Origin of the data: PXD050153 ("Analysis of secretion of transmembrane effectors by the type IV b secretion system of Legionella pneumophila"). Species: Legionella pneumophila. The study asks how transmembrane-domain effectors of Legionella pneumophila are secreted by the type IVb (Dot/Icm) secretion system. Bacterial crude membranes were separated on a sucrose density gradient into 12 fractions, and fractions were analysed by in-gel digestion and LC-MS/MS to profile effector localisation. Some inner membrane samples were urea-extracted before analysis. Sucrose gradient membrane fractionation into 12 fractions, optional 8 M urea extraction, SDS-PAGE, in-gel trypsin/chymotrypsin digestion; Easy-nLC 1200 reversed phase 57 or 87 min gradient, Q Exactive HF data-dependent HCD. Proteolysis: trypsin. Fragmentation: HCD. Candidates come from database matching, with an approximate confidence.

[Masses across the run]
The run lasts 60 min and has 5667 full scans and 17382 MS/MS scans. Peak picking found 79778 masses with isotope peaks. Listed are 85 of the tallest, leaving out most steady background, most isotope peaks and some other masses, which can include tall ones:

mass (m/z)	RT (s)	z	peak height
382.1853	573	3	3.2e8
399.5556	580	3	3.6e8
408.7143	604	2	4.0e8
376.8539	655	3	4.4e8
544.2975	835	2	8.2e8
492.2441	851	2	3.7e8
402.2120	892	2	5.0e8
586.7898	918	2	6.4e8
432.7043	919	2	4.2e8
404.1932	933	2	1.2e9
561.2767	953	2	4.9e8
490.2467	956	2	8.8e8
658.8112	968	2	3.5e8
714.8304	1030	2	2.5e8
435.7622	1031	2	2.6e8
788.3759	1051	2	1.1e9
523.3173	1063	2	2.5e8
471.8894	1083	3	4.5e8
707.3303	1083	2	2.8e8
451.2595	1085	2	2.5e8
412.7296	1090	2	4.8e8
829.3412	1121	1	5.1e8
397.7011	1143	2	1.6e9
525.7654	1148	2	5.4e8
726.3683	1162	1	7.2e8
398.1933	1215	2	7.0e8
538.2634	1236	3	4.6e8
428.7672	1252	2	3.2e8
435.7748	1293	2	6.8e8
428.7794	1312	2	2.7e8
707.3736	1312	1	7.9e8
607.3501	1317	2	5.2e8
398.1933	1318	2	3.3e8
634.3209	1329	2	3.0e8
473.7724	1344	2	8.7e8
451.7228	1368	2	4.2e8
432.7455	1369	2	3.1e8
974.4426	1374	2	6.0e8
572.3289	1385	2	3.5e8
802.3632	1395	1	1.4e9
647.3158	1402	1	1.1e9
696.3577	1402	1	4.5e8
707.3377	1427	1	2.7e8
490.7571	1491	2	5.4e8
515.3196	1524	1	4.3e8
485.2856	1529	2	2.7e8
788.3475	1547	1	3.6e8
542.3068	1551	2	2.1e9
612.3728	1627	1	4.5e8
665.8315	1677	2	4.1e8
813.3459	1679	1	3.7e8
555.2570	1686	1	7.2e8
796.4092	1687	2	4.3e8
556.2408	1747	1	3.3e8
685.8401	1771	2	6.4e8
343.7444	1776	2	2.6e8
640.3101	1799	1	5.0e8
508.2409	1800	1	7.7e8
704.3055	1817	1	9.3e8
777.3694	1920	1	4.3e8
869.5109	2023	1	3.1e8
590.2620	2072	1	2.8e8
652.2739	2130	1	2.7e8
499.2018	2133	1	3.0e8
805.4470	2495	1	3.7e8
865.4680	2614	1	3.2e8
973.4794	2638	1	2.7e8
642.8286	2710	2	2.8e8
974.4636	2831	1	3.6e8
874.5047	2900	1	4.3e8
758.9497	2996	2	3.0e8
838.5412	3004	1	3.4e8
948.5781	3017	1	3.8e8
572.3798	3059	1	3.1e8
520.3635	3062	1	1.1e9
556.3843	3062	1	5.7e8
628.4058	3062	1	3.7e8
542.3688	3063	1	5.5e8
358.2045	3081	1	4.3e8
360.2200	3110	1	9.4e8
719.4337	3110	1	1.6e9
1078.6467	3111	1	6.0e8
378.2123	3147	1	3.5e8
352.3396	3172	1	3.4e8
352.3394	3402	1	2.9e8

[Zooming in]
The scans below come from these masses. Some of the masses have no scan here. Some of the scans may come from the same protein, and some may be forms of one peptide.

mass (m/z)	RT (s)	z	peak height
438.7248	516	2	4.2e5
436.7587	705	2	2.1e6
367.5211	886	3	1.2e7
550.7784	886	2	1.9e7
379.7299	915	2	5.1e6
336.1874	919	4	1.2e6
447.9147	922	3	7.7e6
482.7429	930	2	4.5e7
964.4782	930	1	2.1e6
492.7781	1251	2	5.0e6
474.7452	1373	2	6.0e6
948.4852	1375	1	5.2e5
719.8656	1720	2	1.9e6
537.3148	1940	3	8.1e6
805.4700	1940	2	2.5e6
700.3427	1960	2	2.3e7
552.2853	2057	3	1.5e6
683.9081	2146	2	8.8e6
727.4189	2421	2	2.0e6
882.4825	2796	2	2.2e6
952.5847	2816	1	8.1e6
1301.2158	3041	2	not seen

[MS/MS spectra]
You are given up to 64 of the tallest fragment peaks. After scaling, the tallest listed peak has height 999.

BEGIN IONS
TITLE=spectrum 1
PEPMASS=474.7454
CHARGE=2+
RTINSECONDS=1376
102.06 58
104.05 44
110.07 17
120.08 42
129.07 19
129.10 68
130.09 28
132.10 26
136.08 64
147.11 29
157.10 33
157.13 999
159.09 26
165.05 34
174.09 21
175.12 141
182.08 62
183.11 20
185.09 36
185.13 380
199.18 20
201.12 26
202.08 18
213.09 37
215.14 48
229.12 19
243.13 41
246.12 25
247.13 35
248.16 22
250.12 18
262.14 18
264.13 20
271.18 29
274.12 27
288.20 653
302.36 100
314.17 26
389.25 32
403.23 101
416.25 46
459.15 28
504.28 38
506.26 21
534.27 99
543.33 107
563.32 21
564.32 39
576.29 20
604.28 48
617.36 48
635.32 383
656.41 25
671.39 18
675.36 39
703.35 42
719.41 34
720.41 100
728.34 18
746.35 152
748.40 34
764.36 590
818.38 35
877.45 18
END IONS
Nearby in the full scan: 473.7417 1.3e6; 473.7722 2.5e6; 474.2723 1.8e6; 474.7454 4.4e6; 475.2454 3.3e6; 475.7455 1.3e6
Matched peaks: a2+ at 157.13 | y2+ at 288.20 | y6+ at 764.36 | y5+ at 635.32 | b2+ at 185.13 | y6-H2O+ at 746.35 | y1+ at 175.12 | y3+ at 403.23 | y4+ at 534.27 | immonium E at 102.06 | internal LE-CO at 215.14 | immonium M at 104.05 | internal LE at 243.13 | y2-NH3+ at 271.18 | b3+ at 314.17 | internal DL-CO at 201.12 | internal DL at 229.12 | y7+ at 877.45
Best match: ALETMDLR, 99%
Source protein: Cell shape-determining protein MreB (mreB_1, A0A0C9N220)

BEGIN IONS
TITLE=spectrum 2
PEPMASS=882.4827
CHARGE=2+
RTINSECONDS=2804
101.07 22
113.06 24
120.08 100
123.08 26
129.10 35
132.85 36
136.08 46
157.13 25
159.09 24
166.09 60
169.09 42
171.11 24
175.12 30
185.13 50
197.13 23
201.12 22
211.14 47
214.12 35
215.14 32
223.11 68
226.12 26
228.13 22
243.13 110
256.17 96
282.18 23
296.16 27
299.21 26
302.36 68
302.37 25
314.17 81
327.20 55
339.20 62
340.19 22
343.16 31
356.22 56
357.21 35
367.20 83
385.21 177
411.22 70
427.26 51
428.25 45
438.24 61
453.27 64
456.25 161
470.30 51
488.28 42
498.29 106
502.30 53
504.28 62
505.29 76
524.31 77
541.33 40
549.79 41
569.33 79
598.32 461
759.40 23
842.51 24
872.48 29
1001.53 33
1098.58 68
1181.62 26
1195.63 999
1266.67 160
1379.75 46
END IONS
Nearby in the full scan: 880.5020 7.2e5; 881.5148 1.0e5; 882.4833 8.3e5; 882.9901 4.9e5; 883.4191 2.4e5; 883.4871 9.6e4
Matched peaks: y11+ at 1195.63 | y11++ at 598.32 | b4+ at 385.21 | y12+ at 1266.67 | internal LE at 243.13 | b5+ at 498.29 | b3+ at 256.17 | b4-H2O+ at 367.20 | internal ALE at 314.17 | b6+ at 569.33 | internal ELAP at 411.22 | y10+ at 1098.58 | internal LEL at 356.22 | y4+ at 502.30 | a5+ at 470.30 | internal ALEL at 427.26 | internal AL at 185.13 | y13+ at 1379.75 | y10++ at 549.79 | a6+ at 541.33 | a4+ at 357.21 | y9+ at 1001.53 | internal LE-CO at 215.14 | y1+ at 175.12 | y8+ at 872.48 | internal ALE-H2O at 296.16 | internal AL-CO at 157.13 | y7+ at 759.40 | internal LAP at 282.18 | internal PEL at 340.19
Best match: AALELAPPELAADIAE(+14.02)R, 75%; or AALELAPPELAAD(+14.02)IAER, 10%
Localization is not certain.
Source protein: Cell shape-determining protein MreB (mreB_1, A0A0C9N220)

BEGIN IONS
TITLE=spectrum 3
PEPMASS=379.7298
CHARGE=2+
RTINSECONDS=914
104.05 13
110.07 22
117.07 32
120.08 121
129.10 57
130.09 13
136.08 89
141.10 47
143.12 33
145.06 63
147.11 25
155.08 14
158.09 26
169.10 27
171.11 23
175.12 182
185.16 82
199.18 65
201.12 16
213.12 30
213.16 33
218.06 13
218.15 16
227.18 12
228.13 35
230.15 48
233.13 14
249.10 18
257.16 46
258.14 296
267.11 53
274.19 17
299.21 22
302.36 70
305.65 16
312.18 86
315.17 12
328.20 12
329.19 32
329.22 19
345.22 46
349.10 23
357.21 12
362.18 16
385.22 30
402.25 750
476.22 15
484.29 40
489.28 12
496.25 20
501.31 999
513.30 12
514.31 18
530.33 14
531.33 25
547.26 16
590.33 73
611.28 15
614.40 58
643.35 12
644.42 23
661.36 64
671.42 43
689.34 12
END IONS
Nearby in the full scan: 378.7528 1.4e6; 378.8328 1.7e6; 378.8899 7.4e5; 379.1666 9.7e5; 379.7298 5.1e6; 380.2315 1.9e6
Matched peaks: y5+ at 501.31 | y4+ at 402.25 | b3+ at 258.14 | y1+ at 175.12 | internal IV-CO at 185.16 | b2+ at 145.06 | y6+ at 614.40 | a3+ at 230.15 | y3+ at 345.22 | y2-NH3+ at 257.16 | y7+ at 671.42 | y5-NH3+ at 484.29 | internal VGA at 228.13 | internal IV at 213.16 | internal GI-CO at 143.12 | a2+ at 117.07 | y4-NH3+ at 385.22 | y1-NH3+ at 158.09 | internal GI at 171.11 | a4+ at 329.22 | y2+ at 274.19 | b4+ at 357.21 | y3-NH3+ at 328.20
Best match: SGIVGAVR, 99%
Source protein: Cell shape-determining protein MreB (mreB_1, A0A0C9N220)

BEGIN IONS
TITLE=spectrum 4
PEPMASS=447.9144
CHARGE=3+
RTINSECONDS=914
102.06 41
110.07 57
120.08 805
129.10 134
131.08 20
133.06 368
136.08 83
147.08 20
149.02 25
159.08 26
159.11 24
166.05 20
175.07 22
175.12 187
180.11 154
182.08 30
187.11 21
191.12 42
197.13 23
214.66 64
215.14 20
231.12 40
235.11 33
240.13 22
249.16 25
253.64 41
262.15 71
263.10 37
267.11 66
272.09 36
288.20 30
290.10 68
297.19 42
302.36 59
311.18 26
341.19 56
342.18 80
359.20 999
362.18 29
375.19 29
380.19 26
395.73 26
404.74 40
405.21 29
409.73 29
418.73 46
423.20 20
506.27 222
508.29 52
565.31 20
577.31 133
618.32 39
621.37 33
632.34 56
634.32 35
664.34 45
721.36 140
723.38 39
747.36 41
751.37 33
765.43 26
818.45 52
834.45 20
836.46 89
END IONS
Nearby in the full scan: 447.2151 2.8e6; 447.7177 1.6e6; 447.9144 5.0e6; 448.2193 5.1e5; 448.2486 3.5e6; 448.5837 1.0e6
Matched peaks: y3+ at 359.20 | immonium F at 120.08 | y4+ at 506.27 | y1+ at 175.12 | y3++ at 180.11 | y7+ at 721.36 | y5+ at 577.31 | b8+ at 836.46 | y3-NH3+ at 342.18 | y2+ at 262.15 | internal HE at 267.11 | immonium H at 110.07 | y3-H2O+ at 341.19 | b8-H2O+ at 818.45 | b4+ at 508.29 | b8++ at 418.73 | y6+ at 664.34 | immonium E at 102.06 | y4++ at 253.64 | b5+ at 621.37 | b8-H2O++ at 409.73 | internal HEI-H2O at 362.18 | internal SA at 159.08 | b7+ at 765.43 | internal HEI at 380.19 | internal SA-CO at 131.08 | y8+ at 834.45
Best match: IKHEIGSAFPSR, 98%
Source protein: Cell shape-determining protein MreB (mreB_1, A0A0C9N220)

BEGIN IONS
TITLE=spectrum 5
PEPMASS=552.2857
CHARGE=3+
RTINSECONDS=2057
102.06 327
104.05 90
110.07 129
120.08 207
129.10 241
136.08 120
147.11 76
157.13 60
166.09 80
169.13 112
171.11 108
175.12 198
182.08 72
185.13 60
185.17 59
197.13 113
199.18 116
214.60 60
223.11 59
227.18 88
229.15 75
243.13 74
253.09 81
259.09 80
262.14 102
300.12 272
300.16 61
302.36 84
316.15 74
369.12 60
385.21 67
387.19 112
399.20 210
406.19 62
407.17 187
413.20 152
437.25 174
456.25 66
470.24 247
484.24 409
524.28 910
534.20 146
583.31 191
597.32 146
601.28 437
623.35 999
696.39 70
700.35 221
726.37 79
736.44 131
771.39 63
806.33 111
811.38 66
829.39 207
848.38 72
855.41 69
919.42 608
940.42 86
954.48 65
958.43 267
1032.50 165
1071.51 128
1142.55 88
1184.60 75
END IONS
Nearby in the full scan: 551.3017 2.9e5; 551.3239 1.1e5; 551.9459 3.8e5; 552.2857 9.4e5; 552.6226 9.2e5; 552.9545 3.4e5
Matched peaks: y5+ at 623.35 | y4+ at 524.28 | b9+ at 919.42 | immonium F at 120.08 | y1+ at 175.12 | y3+ at 437.25 | b10+ at 1032.50 | y6+ at 736.44 | immonium Y at 136.08 | b2+ at 171.11 | y10+ at 1184.60 | b8+ at 848.38 | y14++ at 771.39 | internal DAI at 300.16
Best match: IGGDKFDDAIVSYVR, 99%
Source protein: Cell shape-determining protein MreB (mreB_1, A0A0C9N220)

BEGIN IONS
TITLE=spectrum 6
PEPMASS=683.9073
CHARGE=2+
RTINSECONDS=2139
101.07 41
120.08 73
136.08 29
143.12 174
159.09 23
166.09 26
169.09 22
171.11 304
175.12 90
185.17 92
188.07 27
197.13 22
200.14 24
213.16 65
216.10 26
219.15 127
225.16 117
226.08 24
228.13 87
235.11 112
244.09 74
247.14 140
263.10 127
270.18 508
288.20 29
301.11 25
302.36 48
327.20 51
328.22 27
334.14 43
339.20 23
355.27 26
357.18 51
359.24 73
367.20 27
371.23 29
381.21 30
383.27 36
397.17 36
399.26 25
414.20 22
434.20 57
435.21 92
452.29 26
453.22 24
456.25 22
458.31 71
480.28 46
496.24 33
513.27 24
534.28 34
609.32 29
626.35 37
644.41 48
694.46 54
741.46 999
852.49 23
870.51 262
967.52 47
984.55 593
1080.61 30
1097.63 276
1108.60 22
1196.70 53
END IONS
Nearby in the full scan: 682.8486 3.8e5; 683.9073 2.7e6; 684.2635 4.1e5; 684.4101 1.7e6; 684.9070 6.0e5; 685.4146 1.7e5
Matched peaks: y7+ at 741.46 | y9+ at 984.55 | b3+ at 270.18 | b2+ at 171.11 | y10+ at 1097.63 | y8+ at 870.51 | a2+ at 143.12 | internal IV-CO at 185.17 | y1+ at 175.12 | internal LN at 228.13 | internal NE at 244.09 | y3+ at 359.24 | y4+ at 458.31 | internal IV at 213.16 | y11+ at 1196.70 | internal VLN at 327.20 | internal LNE at 357.18 | y6+ at 644.41 | y9-NH3+ at 967.52 | b5-NH3+ at 480.28 | b6+ at 626.35 | b4+ at 383.27 | y10-NH3+ at 1080.61 | y7++ at 371.23 | b6-NH3+ at 609.32 | y2+ at 288.20 | a4+ at 355.27 | internal NE-CO at 216.10 | internal NE-H2O at 226.08 | internal LN-CO at 200.14 | y8-H2O+ at 852.49 | internal VLNE at 456.25
Best match: GIVLNEPSVVALR, 99%
Source protein: Cell shape-determining protein MreB (mreB_1, A0A0C9N220)

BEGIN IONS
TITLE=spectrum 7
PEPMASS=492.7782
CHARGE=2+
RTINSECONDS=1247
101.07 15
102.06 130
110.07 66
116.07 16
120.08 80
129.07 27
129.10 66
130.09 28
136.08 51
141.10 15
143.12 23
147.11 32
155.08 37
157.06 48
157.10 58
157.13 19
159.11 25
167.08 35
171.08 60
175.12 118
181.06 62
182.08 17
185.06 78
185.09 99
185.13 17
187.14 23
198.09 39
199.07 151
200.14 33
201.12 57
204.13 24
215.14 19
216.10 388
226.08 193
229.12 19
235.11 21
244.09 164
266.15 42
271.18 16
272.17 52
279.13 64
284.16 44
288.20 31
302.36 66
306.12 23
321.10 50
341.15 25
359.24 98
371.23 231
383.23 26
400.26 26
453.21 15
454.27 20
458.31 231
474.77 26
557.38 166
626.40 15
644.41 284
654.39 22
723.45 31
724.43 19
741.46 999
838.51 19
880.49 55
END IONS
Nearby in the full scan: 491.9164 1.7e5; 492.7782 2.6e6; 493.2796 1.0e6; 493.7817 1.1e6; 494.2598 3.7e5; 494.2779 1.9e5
Against scan 6, this peptide measures about 382.26 Da lighter. Shared peaks include scan 6's y1+, y2+, y3+, y4+, y6+, y7+ and y7++. Shifted by that mass: scan 6's b6+ to 244.09 (b2+ here).
Matched peaks: y7+ at 741.46 | a2+ at 216.10 | y6+ at 644.41 | y7++ at 371.23 | y4+ at 458.31 | b2-H2O+ at 226.08 | y5+ at 557.38 | b2+ at 244.09 | immonium E at 102.06 | y1+ at 175.12 | internal PS at 185.09 | y3+ at 359.24 | internal PS-CO at 157.10 | internal PSV at 284.16 | internal PSV-H2O at 266.15 | internal PS-H2O at 167.08 | y2+ at 288.20 | y7-H2O+ at 723.45 | internal PSVV at 383.23 | b3+ at 341.15 | internal PSVVA at 454.27 | y7-NH3+ at 724.43 | internal AL-CO at 157.13 | internal AL at 185.13 | y2-NH3+ at 271.18 | y6-H2O+ at 626.40
Best match: NEPSVVALR, 99%
Source protein: Cell shape-determining protein MreB (mreB_1, A0A0C9N220)

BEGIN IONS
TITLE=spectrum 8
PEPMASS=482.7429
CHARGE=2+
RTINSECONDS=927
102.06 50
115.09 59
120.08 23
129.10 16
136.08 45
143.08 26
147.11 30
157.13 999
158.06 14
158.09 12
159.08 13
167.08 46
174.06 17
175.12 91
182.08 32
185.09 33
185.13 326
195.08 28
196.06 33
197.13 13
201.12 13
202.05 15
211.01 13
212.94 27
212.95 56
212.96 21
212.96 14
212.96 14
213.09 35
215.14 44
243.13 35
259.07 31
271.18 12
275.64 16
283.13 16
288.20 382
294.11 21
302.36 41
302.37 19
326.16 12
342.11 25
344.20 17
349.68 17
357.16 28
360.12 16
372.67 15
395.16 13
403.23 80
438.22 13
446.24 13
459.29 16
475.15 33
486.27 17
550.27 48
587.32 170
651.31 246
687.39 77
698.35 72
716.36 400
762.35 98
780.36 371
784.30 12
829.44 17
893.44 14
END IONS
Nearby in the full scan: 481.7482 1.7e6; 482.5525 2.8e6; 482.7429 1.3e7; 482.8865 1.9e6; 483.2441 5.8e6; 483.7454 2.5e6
Compared with scan 1, the neutral mass is about 16.00 Da heavier. Shared peaks include that scan's b2+, y1+, y2+ and y3+. Shifted by that mass: scan 1's y4+ to 550.27, y5+ to 651.31, y6+ to 780.36, y7+ to 893.44.
Matched peaks: a2+ at 157.13 | y6-CH4SO+ at 716.36 | y2+ at 288.20 | y6+ at 780.36 | b2+ at 185.13 | y5+ at 651.31 | y5-CH4SO+ at 587.32 | y6-H2O+ at 762.35 | y1+ at 175.12 | y3+ at 403.23 | immonium E at 102.06 | y4+ at 550.27 | internal LE-CO at 215.14 | internal LE at 243.13 | y4-CH4SO+ at 486.27 | y7-CH4SO+ at 829.44 | y4++ at 275.64 | y7+ at 893.44 | y7-H2O++ at 438.22 | y2-NH3+ at 271.18 | y5++ at 326.16 | y1-NH3+ at 158.09
Best match: ALETM(+15.99)DLR, 99%
Source protein: Cell shape-determining protein MreB (mreB_1, A0A0C9N220)

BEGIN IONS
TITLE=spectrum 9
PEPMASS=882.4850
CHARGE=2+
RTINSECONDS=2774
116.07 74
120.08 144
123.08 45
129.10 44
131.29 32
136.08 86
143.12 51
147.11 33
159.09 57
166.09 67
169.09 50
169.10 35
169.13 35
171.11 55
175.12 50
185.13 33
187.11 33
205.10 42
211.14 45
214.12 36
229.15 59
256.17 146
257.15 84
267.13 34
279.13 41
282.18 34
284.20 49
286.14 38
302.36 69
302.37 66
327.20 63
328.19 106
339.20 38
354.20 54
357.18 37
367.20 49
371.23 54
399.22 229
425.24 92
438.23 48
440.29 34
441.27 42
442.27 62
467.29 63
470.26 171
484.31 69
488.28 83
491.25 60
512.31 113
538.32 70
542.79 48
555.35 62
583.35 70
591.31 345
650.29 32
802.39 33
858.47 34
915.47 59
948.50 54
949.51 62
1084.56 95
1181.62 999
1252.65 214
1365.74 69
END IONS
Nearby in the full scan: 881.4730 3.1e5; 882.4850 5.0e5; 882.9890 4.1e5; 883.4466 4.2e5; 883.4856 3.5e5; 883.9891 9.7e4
Matched peaks: y11+ at 1181.62 | y11++ at 591.31 | b4+ at 399.22 | y12+ at 1252.65 | b3+ at 256.17 | b5+ at 512.31 | internal ALE(+14.02) at 328.19 | y10+ at 1084.56 | internal E(+14.02)LAP at 425.24 | internal LE(+14.02) at 257.15 | y4+ at 488.28 | b6+ at 583.35 | a5+ at 484.31 | y13+ at 1365.74 | a6+ at 555.35 | internal LE(+14.02)-CO at 229.15 | a4+ at 371.23 | y1+ at 175.12 | y10++ at 542.79 | internal ALE(+14.02)L at 441.27 | internal AP at 169.10 | internal LAP at 282.18 | y8+ at 858.47 | internal AL at 185.13
Best match: AALE(+14.02)LAPPELAADIAER, 90%
Source protein: Cell shape-determining protein MreB (mreB_1, A0A0C9N220)

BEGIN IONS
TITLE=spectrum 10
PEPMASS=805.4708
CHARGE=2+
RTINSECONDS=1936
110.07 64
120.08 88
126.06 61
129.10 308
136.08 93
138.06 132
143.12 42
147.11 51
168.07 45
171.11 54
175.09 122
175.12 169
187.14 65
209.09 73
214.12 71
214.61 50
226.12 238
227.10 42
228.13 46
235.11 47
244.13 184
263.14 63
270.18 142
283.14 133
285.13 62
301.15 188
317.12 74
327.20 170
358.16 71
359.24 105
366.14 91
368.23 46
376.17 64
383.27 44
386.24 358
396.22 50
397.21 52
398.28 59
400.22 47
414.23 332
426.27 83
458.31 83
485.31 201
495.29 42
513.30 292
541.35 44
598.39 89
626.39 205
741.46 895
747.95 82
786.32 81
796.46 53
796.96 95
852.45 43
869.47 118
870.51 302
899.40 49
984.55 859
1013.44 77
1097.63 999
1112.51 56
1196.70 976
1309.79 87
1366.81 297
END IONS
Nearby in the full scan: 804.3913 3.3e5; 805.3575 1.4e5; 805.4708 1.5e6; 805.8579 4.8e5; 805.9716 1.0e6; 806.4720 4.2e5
Against scan 6, this peptide measures about 243.13 Da heavier. Recurring here: scan 6's y1+, y3+, y4+, y7+, y8+, y9+, y10+ and y11+. Shifted by that mass: that scan's b2+ to 414.23 (b4+ here), b3+ to 513.30 (b5+ here), b4+ to 626.39 (b6+ here), b6+ to 869.47 (b8+ here).
Matched peaks: y10+ at 1097.63 | y11+ at 1196.70 | y7+ at 741.46 | y9+ at 984.55 | a4+ at 386.24 | b4+ at 414.23 | y8+ at 870.51 | y13+ at 1366.81 | b5+ at 513.30 | b2-H2O+ at 226.12 | b6+ at 626.39 | a5+ at 485.31 | b3+ at 301.15 | b2+ at 244.13 | internal VLN at 327.20 | y1+ at 175.12 | internal GIV at 270.18 | b3-H2O+ at 283.14 | b8+ at 869.47 | y3+ at 359.24 | p-NH3++ at 796.96 | a6+ at 598.39 | y12+ at 1309.79 | y4+ at 458.31 | y14++ at 747.95 | internal KGIV at 398.28 | internal GI at 171.11 | p-H2O++ at 796.46 | b4-NH3+ at 397.21 | b4-H2O+ at 396.22 | internal LN at 228.13 | internal GIVL at 383.27 | b8-NH3+ at 852.45 | internal GI-CO at 143.12 | b2-NH3+ at 227.10 | b5-H2O+ at 495.29
Best match: DKGIVLNEPSVVALR, 99%
Source protein: Cell shape-determining protein MreB (mreB_1, A0A0C9N220)

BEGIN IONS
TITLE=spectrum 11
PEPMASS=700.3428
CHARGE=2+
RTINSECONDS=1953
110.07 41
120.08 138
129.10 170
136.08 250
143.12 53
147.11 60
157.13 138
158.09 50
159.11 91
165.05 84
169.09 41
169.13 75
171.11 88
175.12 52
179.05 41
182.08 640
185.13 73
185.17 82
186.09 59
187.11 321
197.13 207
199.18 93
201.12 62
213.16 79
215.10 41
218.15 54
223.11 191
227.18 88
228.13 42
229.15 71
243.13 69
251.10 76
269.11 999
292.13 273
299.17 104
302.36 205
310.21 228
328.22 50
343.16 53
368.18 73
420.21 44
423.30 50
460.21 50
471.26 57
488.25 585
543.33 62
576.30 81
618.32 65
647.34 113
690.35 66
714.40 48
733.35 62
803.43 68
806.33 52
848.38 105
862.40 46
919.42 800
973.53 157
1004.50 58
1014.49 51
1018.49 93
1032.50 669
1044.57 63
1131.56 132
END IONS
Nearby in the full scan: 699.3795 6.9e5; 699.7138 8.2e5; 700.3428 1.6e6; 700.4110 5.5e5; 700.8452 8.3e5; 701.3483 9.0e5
Compared with scan 5, the neutral mass is about 255.16 Da lighter. Recurring here: scan 5's b2+, b8+, b9+ and b10+. Moved by the same mass: scan 5's y3+ to 182.08 (y1+ here), y4+ to 269.11 (y2+ here), y5+ to 368.18 (y3+ here).
Matched peaks: y2+ at 269.11 | b9+ at 919.42 | b10+ at 1032.50 | y1+ at 182.08 | internal VS at 187.11 | immonium Y at 136.08 | internal AI-CO at 157.13 | immonium F at 120.08 | b11+ at 1131.56 | b8+ at 848.38 | internal VS-CO at 159.11 | b2+ at 171.11 | internal IV-CO at 185.17 | internal IV at 213.16 | y2-H2O+ at 251.10 | y3+ at 368.18 | internal AI at 185.13 | b6+ at 618.32 | b7+ at 733.35 | a10+ at 1004.50 | b5+ at 471.26 | a2+ at 143.12 | b4+ at 343.16 | b10-H2O+ at 1014.49 | b9++ at 460.21 | b3+ at 228.13
Best match: IGGDKFDDAIVSY, 99%
Source protein: Cell shape-determining protein MreB (mreB_1, A0A0C9N220)

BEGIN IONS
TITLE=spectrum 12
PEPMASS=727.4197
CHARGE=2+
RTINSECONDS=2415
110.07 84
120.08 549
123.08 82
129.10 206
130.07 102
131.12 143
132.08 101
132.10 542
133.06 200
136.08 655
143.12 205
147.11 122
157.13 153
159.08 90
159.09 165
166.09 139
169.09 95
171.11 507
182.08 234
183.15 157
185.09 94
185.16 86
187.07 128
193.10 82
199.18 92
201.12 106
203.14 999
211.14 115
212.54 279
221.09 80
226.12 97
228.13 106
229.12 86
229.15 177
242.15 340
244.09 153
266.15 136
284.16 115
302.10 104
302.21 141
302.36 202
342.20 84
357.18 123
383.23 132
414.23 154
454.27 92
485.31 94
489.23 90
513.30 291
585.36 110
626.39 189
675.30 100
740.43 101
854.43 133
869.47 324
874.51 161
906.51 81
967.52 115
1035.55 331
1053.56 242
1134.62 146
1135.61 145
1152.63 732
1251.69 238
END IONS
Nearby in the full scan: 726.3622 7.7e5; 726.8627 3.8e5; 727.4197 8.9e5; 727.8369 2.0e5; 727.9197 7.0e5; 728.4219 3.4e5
Compared with scan 10, this peptide measures about 156.10 Da lighter. Shared peaks include that scan's b4+, b5+, b6+ and b8+. Shifted by that mass: scan 10's y3+ to 203.14 (y2+ here), y4+ to 302.21 (y3+ here), y7+ to 585.36 (y6+ here).
Matched peaks: y2+ at 203.14 | b11+ at 1152.63 | y1+ at 132.10 | b10-H2O+ at 1035.55 | b8+ at 869.47 | b5+ at 513.30 | b10+ at 1053.56 | b12+ at 1251.69 | b6+ at 626.39 | b4+ at 414.23 | b11-H2O+ at 1134.62 | b11-NH3+ at 1135.61 | y3+ at 302.21 | internal PSV-H2O at 266.15 | internal PSVV at 383.23 | internal LNE at 357.18 | internal PSV at 284.16 | y6+ at 585.36 | b7+ at 740.43 | b2-H2O+ at 226.12 | a5+ at 485.31 | internal PSVVA at 454.27
Best match: DKGIVLNEPSVVAL, 99%
Source protein: Cell shape-determining protein MreB (mreB_1, A0A0C9N220)

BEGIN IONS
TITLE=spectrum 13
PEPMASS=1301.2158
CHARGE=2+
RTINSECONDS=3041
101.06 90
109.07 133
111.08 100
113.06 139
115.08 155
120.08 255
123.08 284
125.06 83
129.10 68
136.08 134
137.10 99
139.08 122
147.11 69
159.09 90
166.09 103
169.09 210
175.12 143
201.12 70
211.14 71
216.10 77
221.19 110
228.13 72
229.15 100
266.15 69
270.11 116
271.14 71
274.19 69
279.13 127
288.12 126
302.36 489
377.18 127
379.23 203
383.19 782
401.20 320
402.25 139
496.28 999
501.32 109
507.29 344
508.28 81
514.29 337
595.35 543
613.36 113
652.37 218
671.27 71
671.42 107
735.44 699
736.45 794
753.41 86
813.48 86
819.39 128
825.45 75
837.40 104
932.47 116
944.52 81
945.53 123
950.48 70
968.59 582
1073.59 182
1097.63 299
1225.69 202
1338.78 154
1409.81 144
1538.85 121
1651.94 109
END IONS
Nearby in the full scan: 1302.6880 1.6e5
Relative to scan 3, the neutral mass is about 1842.97 Da heavier. The peaks in common include scan 3's y1+, y2+, y4+, y5+ and y7+.
Matched peaks: y10+ at 968.59 | internal SAEI at 401.20 | y11+ at 1097.63 | immonium F at 120.08 | y12+ at 1225.69 | y13+ at 1338.78 | y14+ at 1409.81 | y1+ at 175.12 | y4+ at 402.25 | b8-H2O+ at 819.39 | internal SAE at 288.12 | y15+ at 1538.85 | internal SAE-H2O at 270.11 | b9-H2O+ at 932.47 | y5+ at 501.32 | y16+ at 1651.94 | y7+ at 671.42 | b8+ at 837.40 | internal VGA at 228.13 | b9+ at 950.48 | y2+ at 274.19
Best match: SFTLTSAEILEALQEPLSGIVGAVR, 99%
Source protein: Cell shape-determining protein MreB (mreB_1, A0A0C9N220)

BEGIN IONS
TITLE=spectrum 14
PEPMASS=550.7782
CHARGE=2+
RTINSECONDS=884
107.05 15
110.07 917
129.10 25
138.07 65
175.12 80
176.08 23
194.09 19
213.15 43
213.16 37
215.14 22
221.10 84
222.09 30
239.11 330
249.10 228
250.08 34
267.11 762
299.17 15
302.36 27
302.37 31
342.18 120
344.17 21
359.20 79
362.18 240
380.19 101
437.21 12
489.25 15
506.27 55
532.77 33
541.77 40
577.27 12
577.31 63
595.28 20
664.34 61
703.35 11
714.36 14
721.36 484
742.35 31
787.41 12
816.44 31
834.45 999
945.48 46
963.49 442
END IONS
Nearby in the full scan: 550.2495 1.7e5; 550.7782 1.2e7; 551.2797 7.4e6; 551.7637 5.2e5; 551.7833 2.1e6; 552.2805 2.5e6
Against scan 4, the neutral mass is about 241.18 Da lighter. The peaks in common include scan 4's y1+, y3+, y4+, y5+, y6+, y7+ and y8+. Moved by the same mass: that scan's b4+ to 267.11 (b2+ here), b5+ to 380.19 (b3+ here), b8+ to 595.28 (b6+ here).
Matched peaks: y8+ at 834.45 | immonium H at 110.07 | b2+ at 267.11 | y7+ at 721.36 | y9+ at 963.49 | a2+ at 239.11 | b3-H2O+ at 362.18 | b2-H2O+ at 249.10 | y3-NH3+ at 342.18 | b3+ at 380.19 | y1+ at 175.12 | y3+ at 359.20 | y5+ at 577.31 | y6+ at 664.34 | y4+ at 506.27 | y9-H2O+ at 945.48 | p-H2O++ at 541.77 | b7+ at 742.35 | y8-H2O+ at 816.44 | b6+ at 595.28 | y4-NH3+ at 489.25 | a7+ at 714.36 | b4+ at 437.21 | b6-H2O+ at 577.27 | y7-H2O+ at 703.35
Best match: HEIGSAFPSR, 99%
Source protein: Cell shape-determining protein MreB (mreB_1, A0A0C9N220)

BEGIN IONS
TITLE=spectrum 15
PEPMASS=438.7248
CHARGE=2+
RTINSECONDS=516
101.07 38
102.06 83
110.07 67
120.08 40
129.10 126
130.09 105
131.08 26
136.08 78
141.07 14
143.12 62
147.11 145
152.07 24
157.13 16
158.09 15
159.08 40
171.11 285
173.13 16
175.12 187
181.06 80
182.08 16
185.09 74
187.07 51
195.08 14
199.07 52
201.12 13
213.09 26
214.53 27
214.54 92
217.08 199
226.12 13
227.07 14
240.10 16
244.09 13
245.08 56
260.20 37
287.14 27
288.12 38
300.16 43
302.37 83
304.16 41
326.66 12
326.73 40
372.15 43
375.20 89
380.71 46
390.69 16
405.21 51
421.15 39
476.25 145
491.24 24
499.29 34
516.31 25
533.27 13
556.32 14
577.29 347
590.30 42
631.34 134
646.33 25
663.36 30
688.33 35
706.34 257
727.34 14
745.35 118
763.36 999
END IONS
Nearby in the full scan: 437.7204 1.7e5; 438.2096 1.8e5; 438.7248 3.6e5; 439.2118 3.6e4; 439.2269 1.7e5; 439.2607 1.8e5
Matched peaks: y7+ at 763.36 | y5+ at 577.29 | b2+ at 171.11 | y6+ at 706.34 | y1+ at 175.12 | y4+ at 476.25 | y7-H2O+ at 745.35 | y3+ at 375.20 | immonium E at 102.06 | a2+ at 143.12 | internal GE at 187.07 | b3+ at 300.16 | y2+ at 304.16 | internal GE-CO at 159.08 | internal GET at 288.12 | y6-H2O+ at 688.33 | y2-NH3+ at 287.14 | y1-NH3+ at 158.09
Best match: IGETTAER, 99%
Source protein: Cell shape-determining protein MreB (mreB_1, A0A0C9N220)

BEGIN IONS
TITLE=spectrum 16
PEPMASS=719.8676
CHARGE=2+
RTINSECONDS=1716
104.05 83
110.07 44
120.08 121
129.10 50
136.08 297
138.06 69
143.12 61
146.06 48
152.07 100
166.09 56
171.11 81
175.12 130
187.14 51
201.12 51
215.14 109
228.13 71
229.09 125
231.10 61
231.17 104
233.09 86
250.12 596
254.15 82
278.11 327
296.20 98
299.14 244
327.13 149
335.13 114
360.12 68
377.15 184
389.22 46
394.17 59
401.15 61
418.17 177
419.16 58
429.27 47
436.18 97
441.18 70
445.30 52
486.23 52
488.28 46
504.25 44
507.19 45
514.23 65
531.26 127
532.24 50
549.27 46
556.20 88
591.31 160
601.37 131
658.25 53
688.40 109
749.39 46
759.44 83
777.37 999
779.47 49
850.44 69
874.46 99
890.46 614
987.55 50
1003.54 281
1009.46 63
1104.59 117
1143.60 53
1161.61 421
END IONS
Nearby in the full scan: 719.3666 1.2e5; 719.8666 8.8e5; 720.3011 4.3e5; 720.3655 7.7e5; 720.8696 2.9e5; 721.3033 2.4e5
Matched peaks: y7+ at 777.37 | y8+ at 890.46 | a2+ at 250.12 | y11+ at 1161.61 | b2+ at 278.11 | immonium Y at 136.08 | y9+ at 1003.54 | b4-H2O+ at 418.17 | y5+ at 591.31 | y1+ at 175.12 | b5-H2O+ at 531.26 | y10+ at 1104.59 | b3+ at 335.13 | internal TL at 215.14 | b4+ at 436.18 | internal IG at 171.11 | internal IG-CO at 143.12 | internal ET at 231.10 | b4-NH3+ at 419.16 | y11-H2O+ at 1143.60 | internal TL-CO at 187.14 | b5-NH3+ at 532.24 | b5+ at 549.27 | y3+ at 389.22
Best match: NYGTLIGETTAE(+14.02)R, 85%
Source protein: Cell shape-determining protein MreB (mreB_1, A0A0C9N220)

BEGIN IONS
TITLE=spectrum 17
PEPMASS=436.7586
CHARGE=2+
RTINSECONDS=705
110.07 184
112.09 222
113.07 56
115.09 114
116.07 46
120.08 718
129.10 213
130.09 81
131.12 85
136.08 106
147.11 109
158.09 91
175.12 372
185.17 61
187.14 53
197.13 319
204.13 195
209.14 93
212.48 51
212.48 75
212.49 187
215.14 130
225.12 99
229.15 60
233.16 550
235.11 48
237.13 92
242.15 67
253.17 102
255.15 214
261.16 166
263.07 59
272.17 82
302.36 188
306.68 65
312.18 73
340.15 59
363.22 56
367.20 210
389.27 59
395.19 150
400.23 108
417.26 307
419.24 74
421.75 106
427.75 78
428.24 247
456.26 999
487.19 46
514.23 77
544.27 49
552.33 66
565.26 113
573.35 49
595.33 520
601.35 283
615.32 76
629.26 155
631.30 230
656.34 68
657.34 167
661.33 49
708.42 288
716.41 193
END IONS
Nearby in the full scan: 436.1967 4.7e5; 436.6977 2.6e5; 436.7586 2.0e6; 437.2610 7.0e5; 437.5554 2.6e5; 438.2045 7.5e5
Matched peaks: y4+ at 456.26 | immonium F at 120.08 | a2+ at 233.16 | y5-NH3+ at 595.33 | y1+ at 175.12 | b3+ at 417.26 | y6-NH3+ at 708.42 | b5+ at 601.35 | p-NH3++ at 428.24 | immonium R-NH3 at 112.09 | y2-NH3+ at 255.15 | b2+ at 261.16 | b3-NH3+ at 400.23 | y1-NH3+ at 158.09 | y2+ at 272.17 | p-H2O++ at 427.75 | y5++ at 306.68 | a3+ at 389.27 | y6++ at 363.22 | a5+ at 573.35
Best match: FLRPSPR, 98%
Source protein: Cell shape-determining protein MreB (mreB_1, A0A0C9N220)

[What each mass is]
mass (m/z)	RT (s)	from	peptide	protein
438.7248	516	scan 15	IGETTAER	Cell shape-determining protein MreB (A0A0C9N220)
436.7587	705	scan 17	FLRPSPR	Cell shape-determining protein MreB (A0A0C9N220)
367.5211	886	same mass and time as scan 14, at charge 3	HEIGSAFPSR	Cell shape-determining protein MreB (A0A0C9N220)
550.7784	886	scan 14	HEIGSAFPSR	Cell shape-determining protein MreB (A0A0C9N220)
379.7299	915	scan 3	SGIVGAVR	Cell shape-determining protein MreB (A0A0C9N220)
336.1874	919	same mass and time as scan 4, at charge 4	IKHEIGSAFPSR	Cell shape-determining protein MreB (A0A0C9N220)
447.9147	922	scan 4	IKHEIGSAFPSR	Cell shape-determining protein MreB (A0A0C9N220)
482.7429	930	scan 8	ALETM(+15.99)DLR	Cell shape-determining protein MreB (A0A0C9N220)
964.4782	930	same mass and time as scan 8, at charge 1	ALETM(+15.99)DLR	Cell shape-determining protein MreB (A0A0C9N220)
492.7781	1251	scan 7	NEPSVVALR	Cell shape-determining protein MreB (A0A0C9N220)
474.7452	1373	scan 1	ALETMDLR	Cell shape-determining protein MreB (A0A0C9N220)
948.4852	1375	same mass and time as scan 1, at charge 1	ALETMDLR	Cell shape-determining protein MreB (A0A0C9N220)
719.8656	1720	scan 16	NYGTLIGETTAE(+14.02)R	Cell shape-determining protein MreB (A0A0C9N220)
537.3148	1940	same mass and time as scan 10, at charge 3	DKGIVLNEPSVVALR	Cell shape-determining protein MreB (A0A0C9N220)
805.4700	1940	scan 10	DKGIVLNEPSVVALR	Cell shape-determining protein MreB (A0A0C9N220)
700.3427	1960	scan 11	IGGDKFDDAIVSY	Cell shape-determining protein MreB (A0A0C9N220)
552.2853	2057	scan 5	IGGDKFDDAIVSYVR	Cell shape-determining protein MreB (A0A0C9N220)
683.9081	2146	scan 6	GIVLNEPSVVALR	Cell shape-determining protein MreB (A0A0C9N220)
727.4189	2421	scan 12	DKGIVLNEPSVVAL	Cell shape-determining protein MreB (A0A0C9N220)
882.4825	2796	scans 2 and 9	AALE(+14.02)LAPPELAADIAER	Cell shape-determining protein MreB (A0A0C9N220)
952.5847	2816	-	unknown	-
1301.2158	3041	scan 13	SFTLTSAEILEALQEPLSGIVGAVR	Cell shape-determining protein MreB (A0A0C9N220)

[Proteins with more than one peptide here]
- Scans 1, 2, 3, 4, 5, 6, 7, 8, 9, 10, 11, 12, 13, 14, 15, 16 and 17: 15 peptides of Cell shape-determining protein MreB (mreB_1, A0A0C9N220). These scans cover residues 28-42, 101-107, 187-201, 203-227, 246-287 and 330-337 of its 345 residues.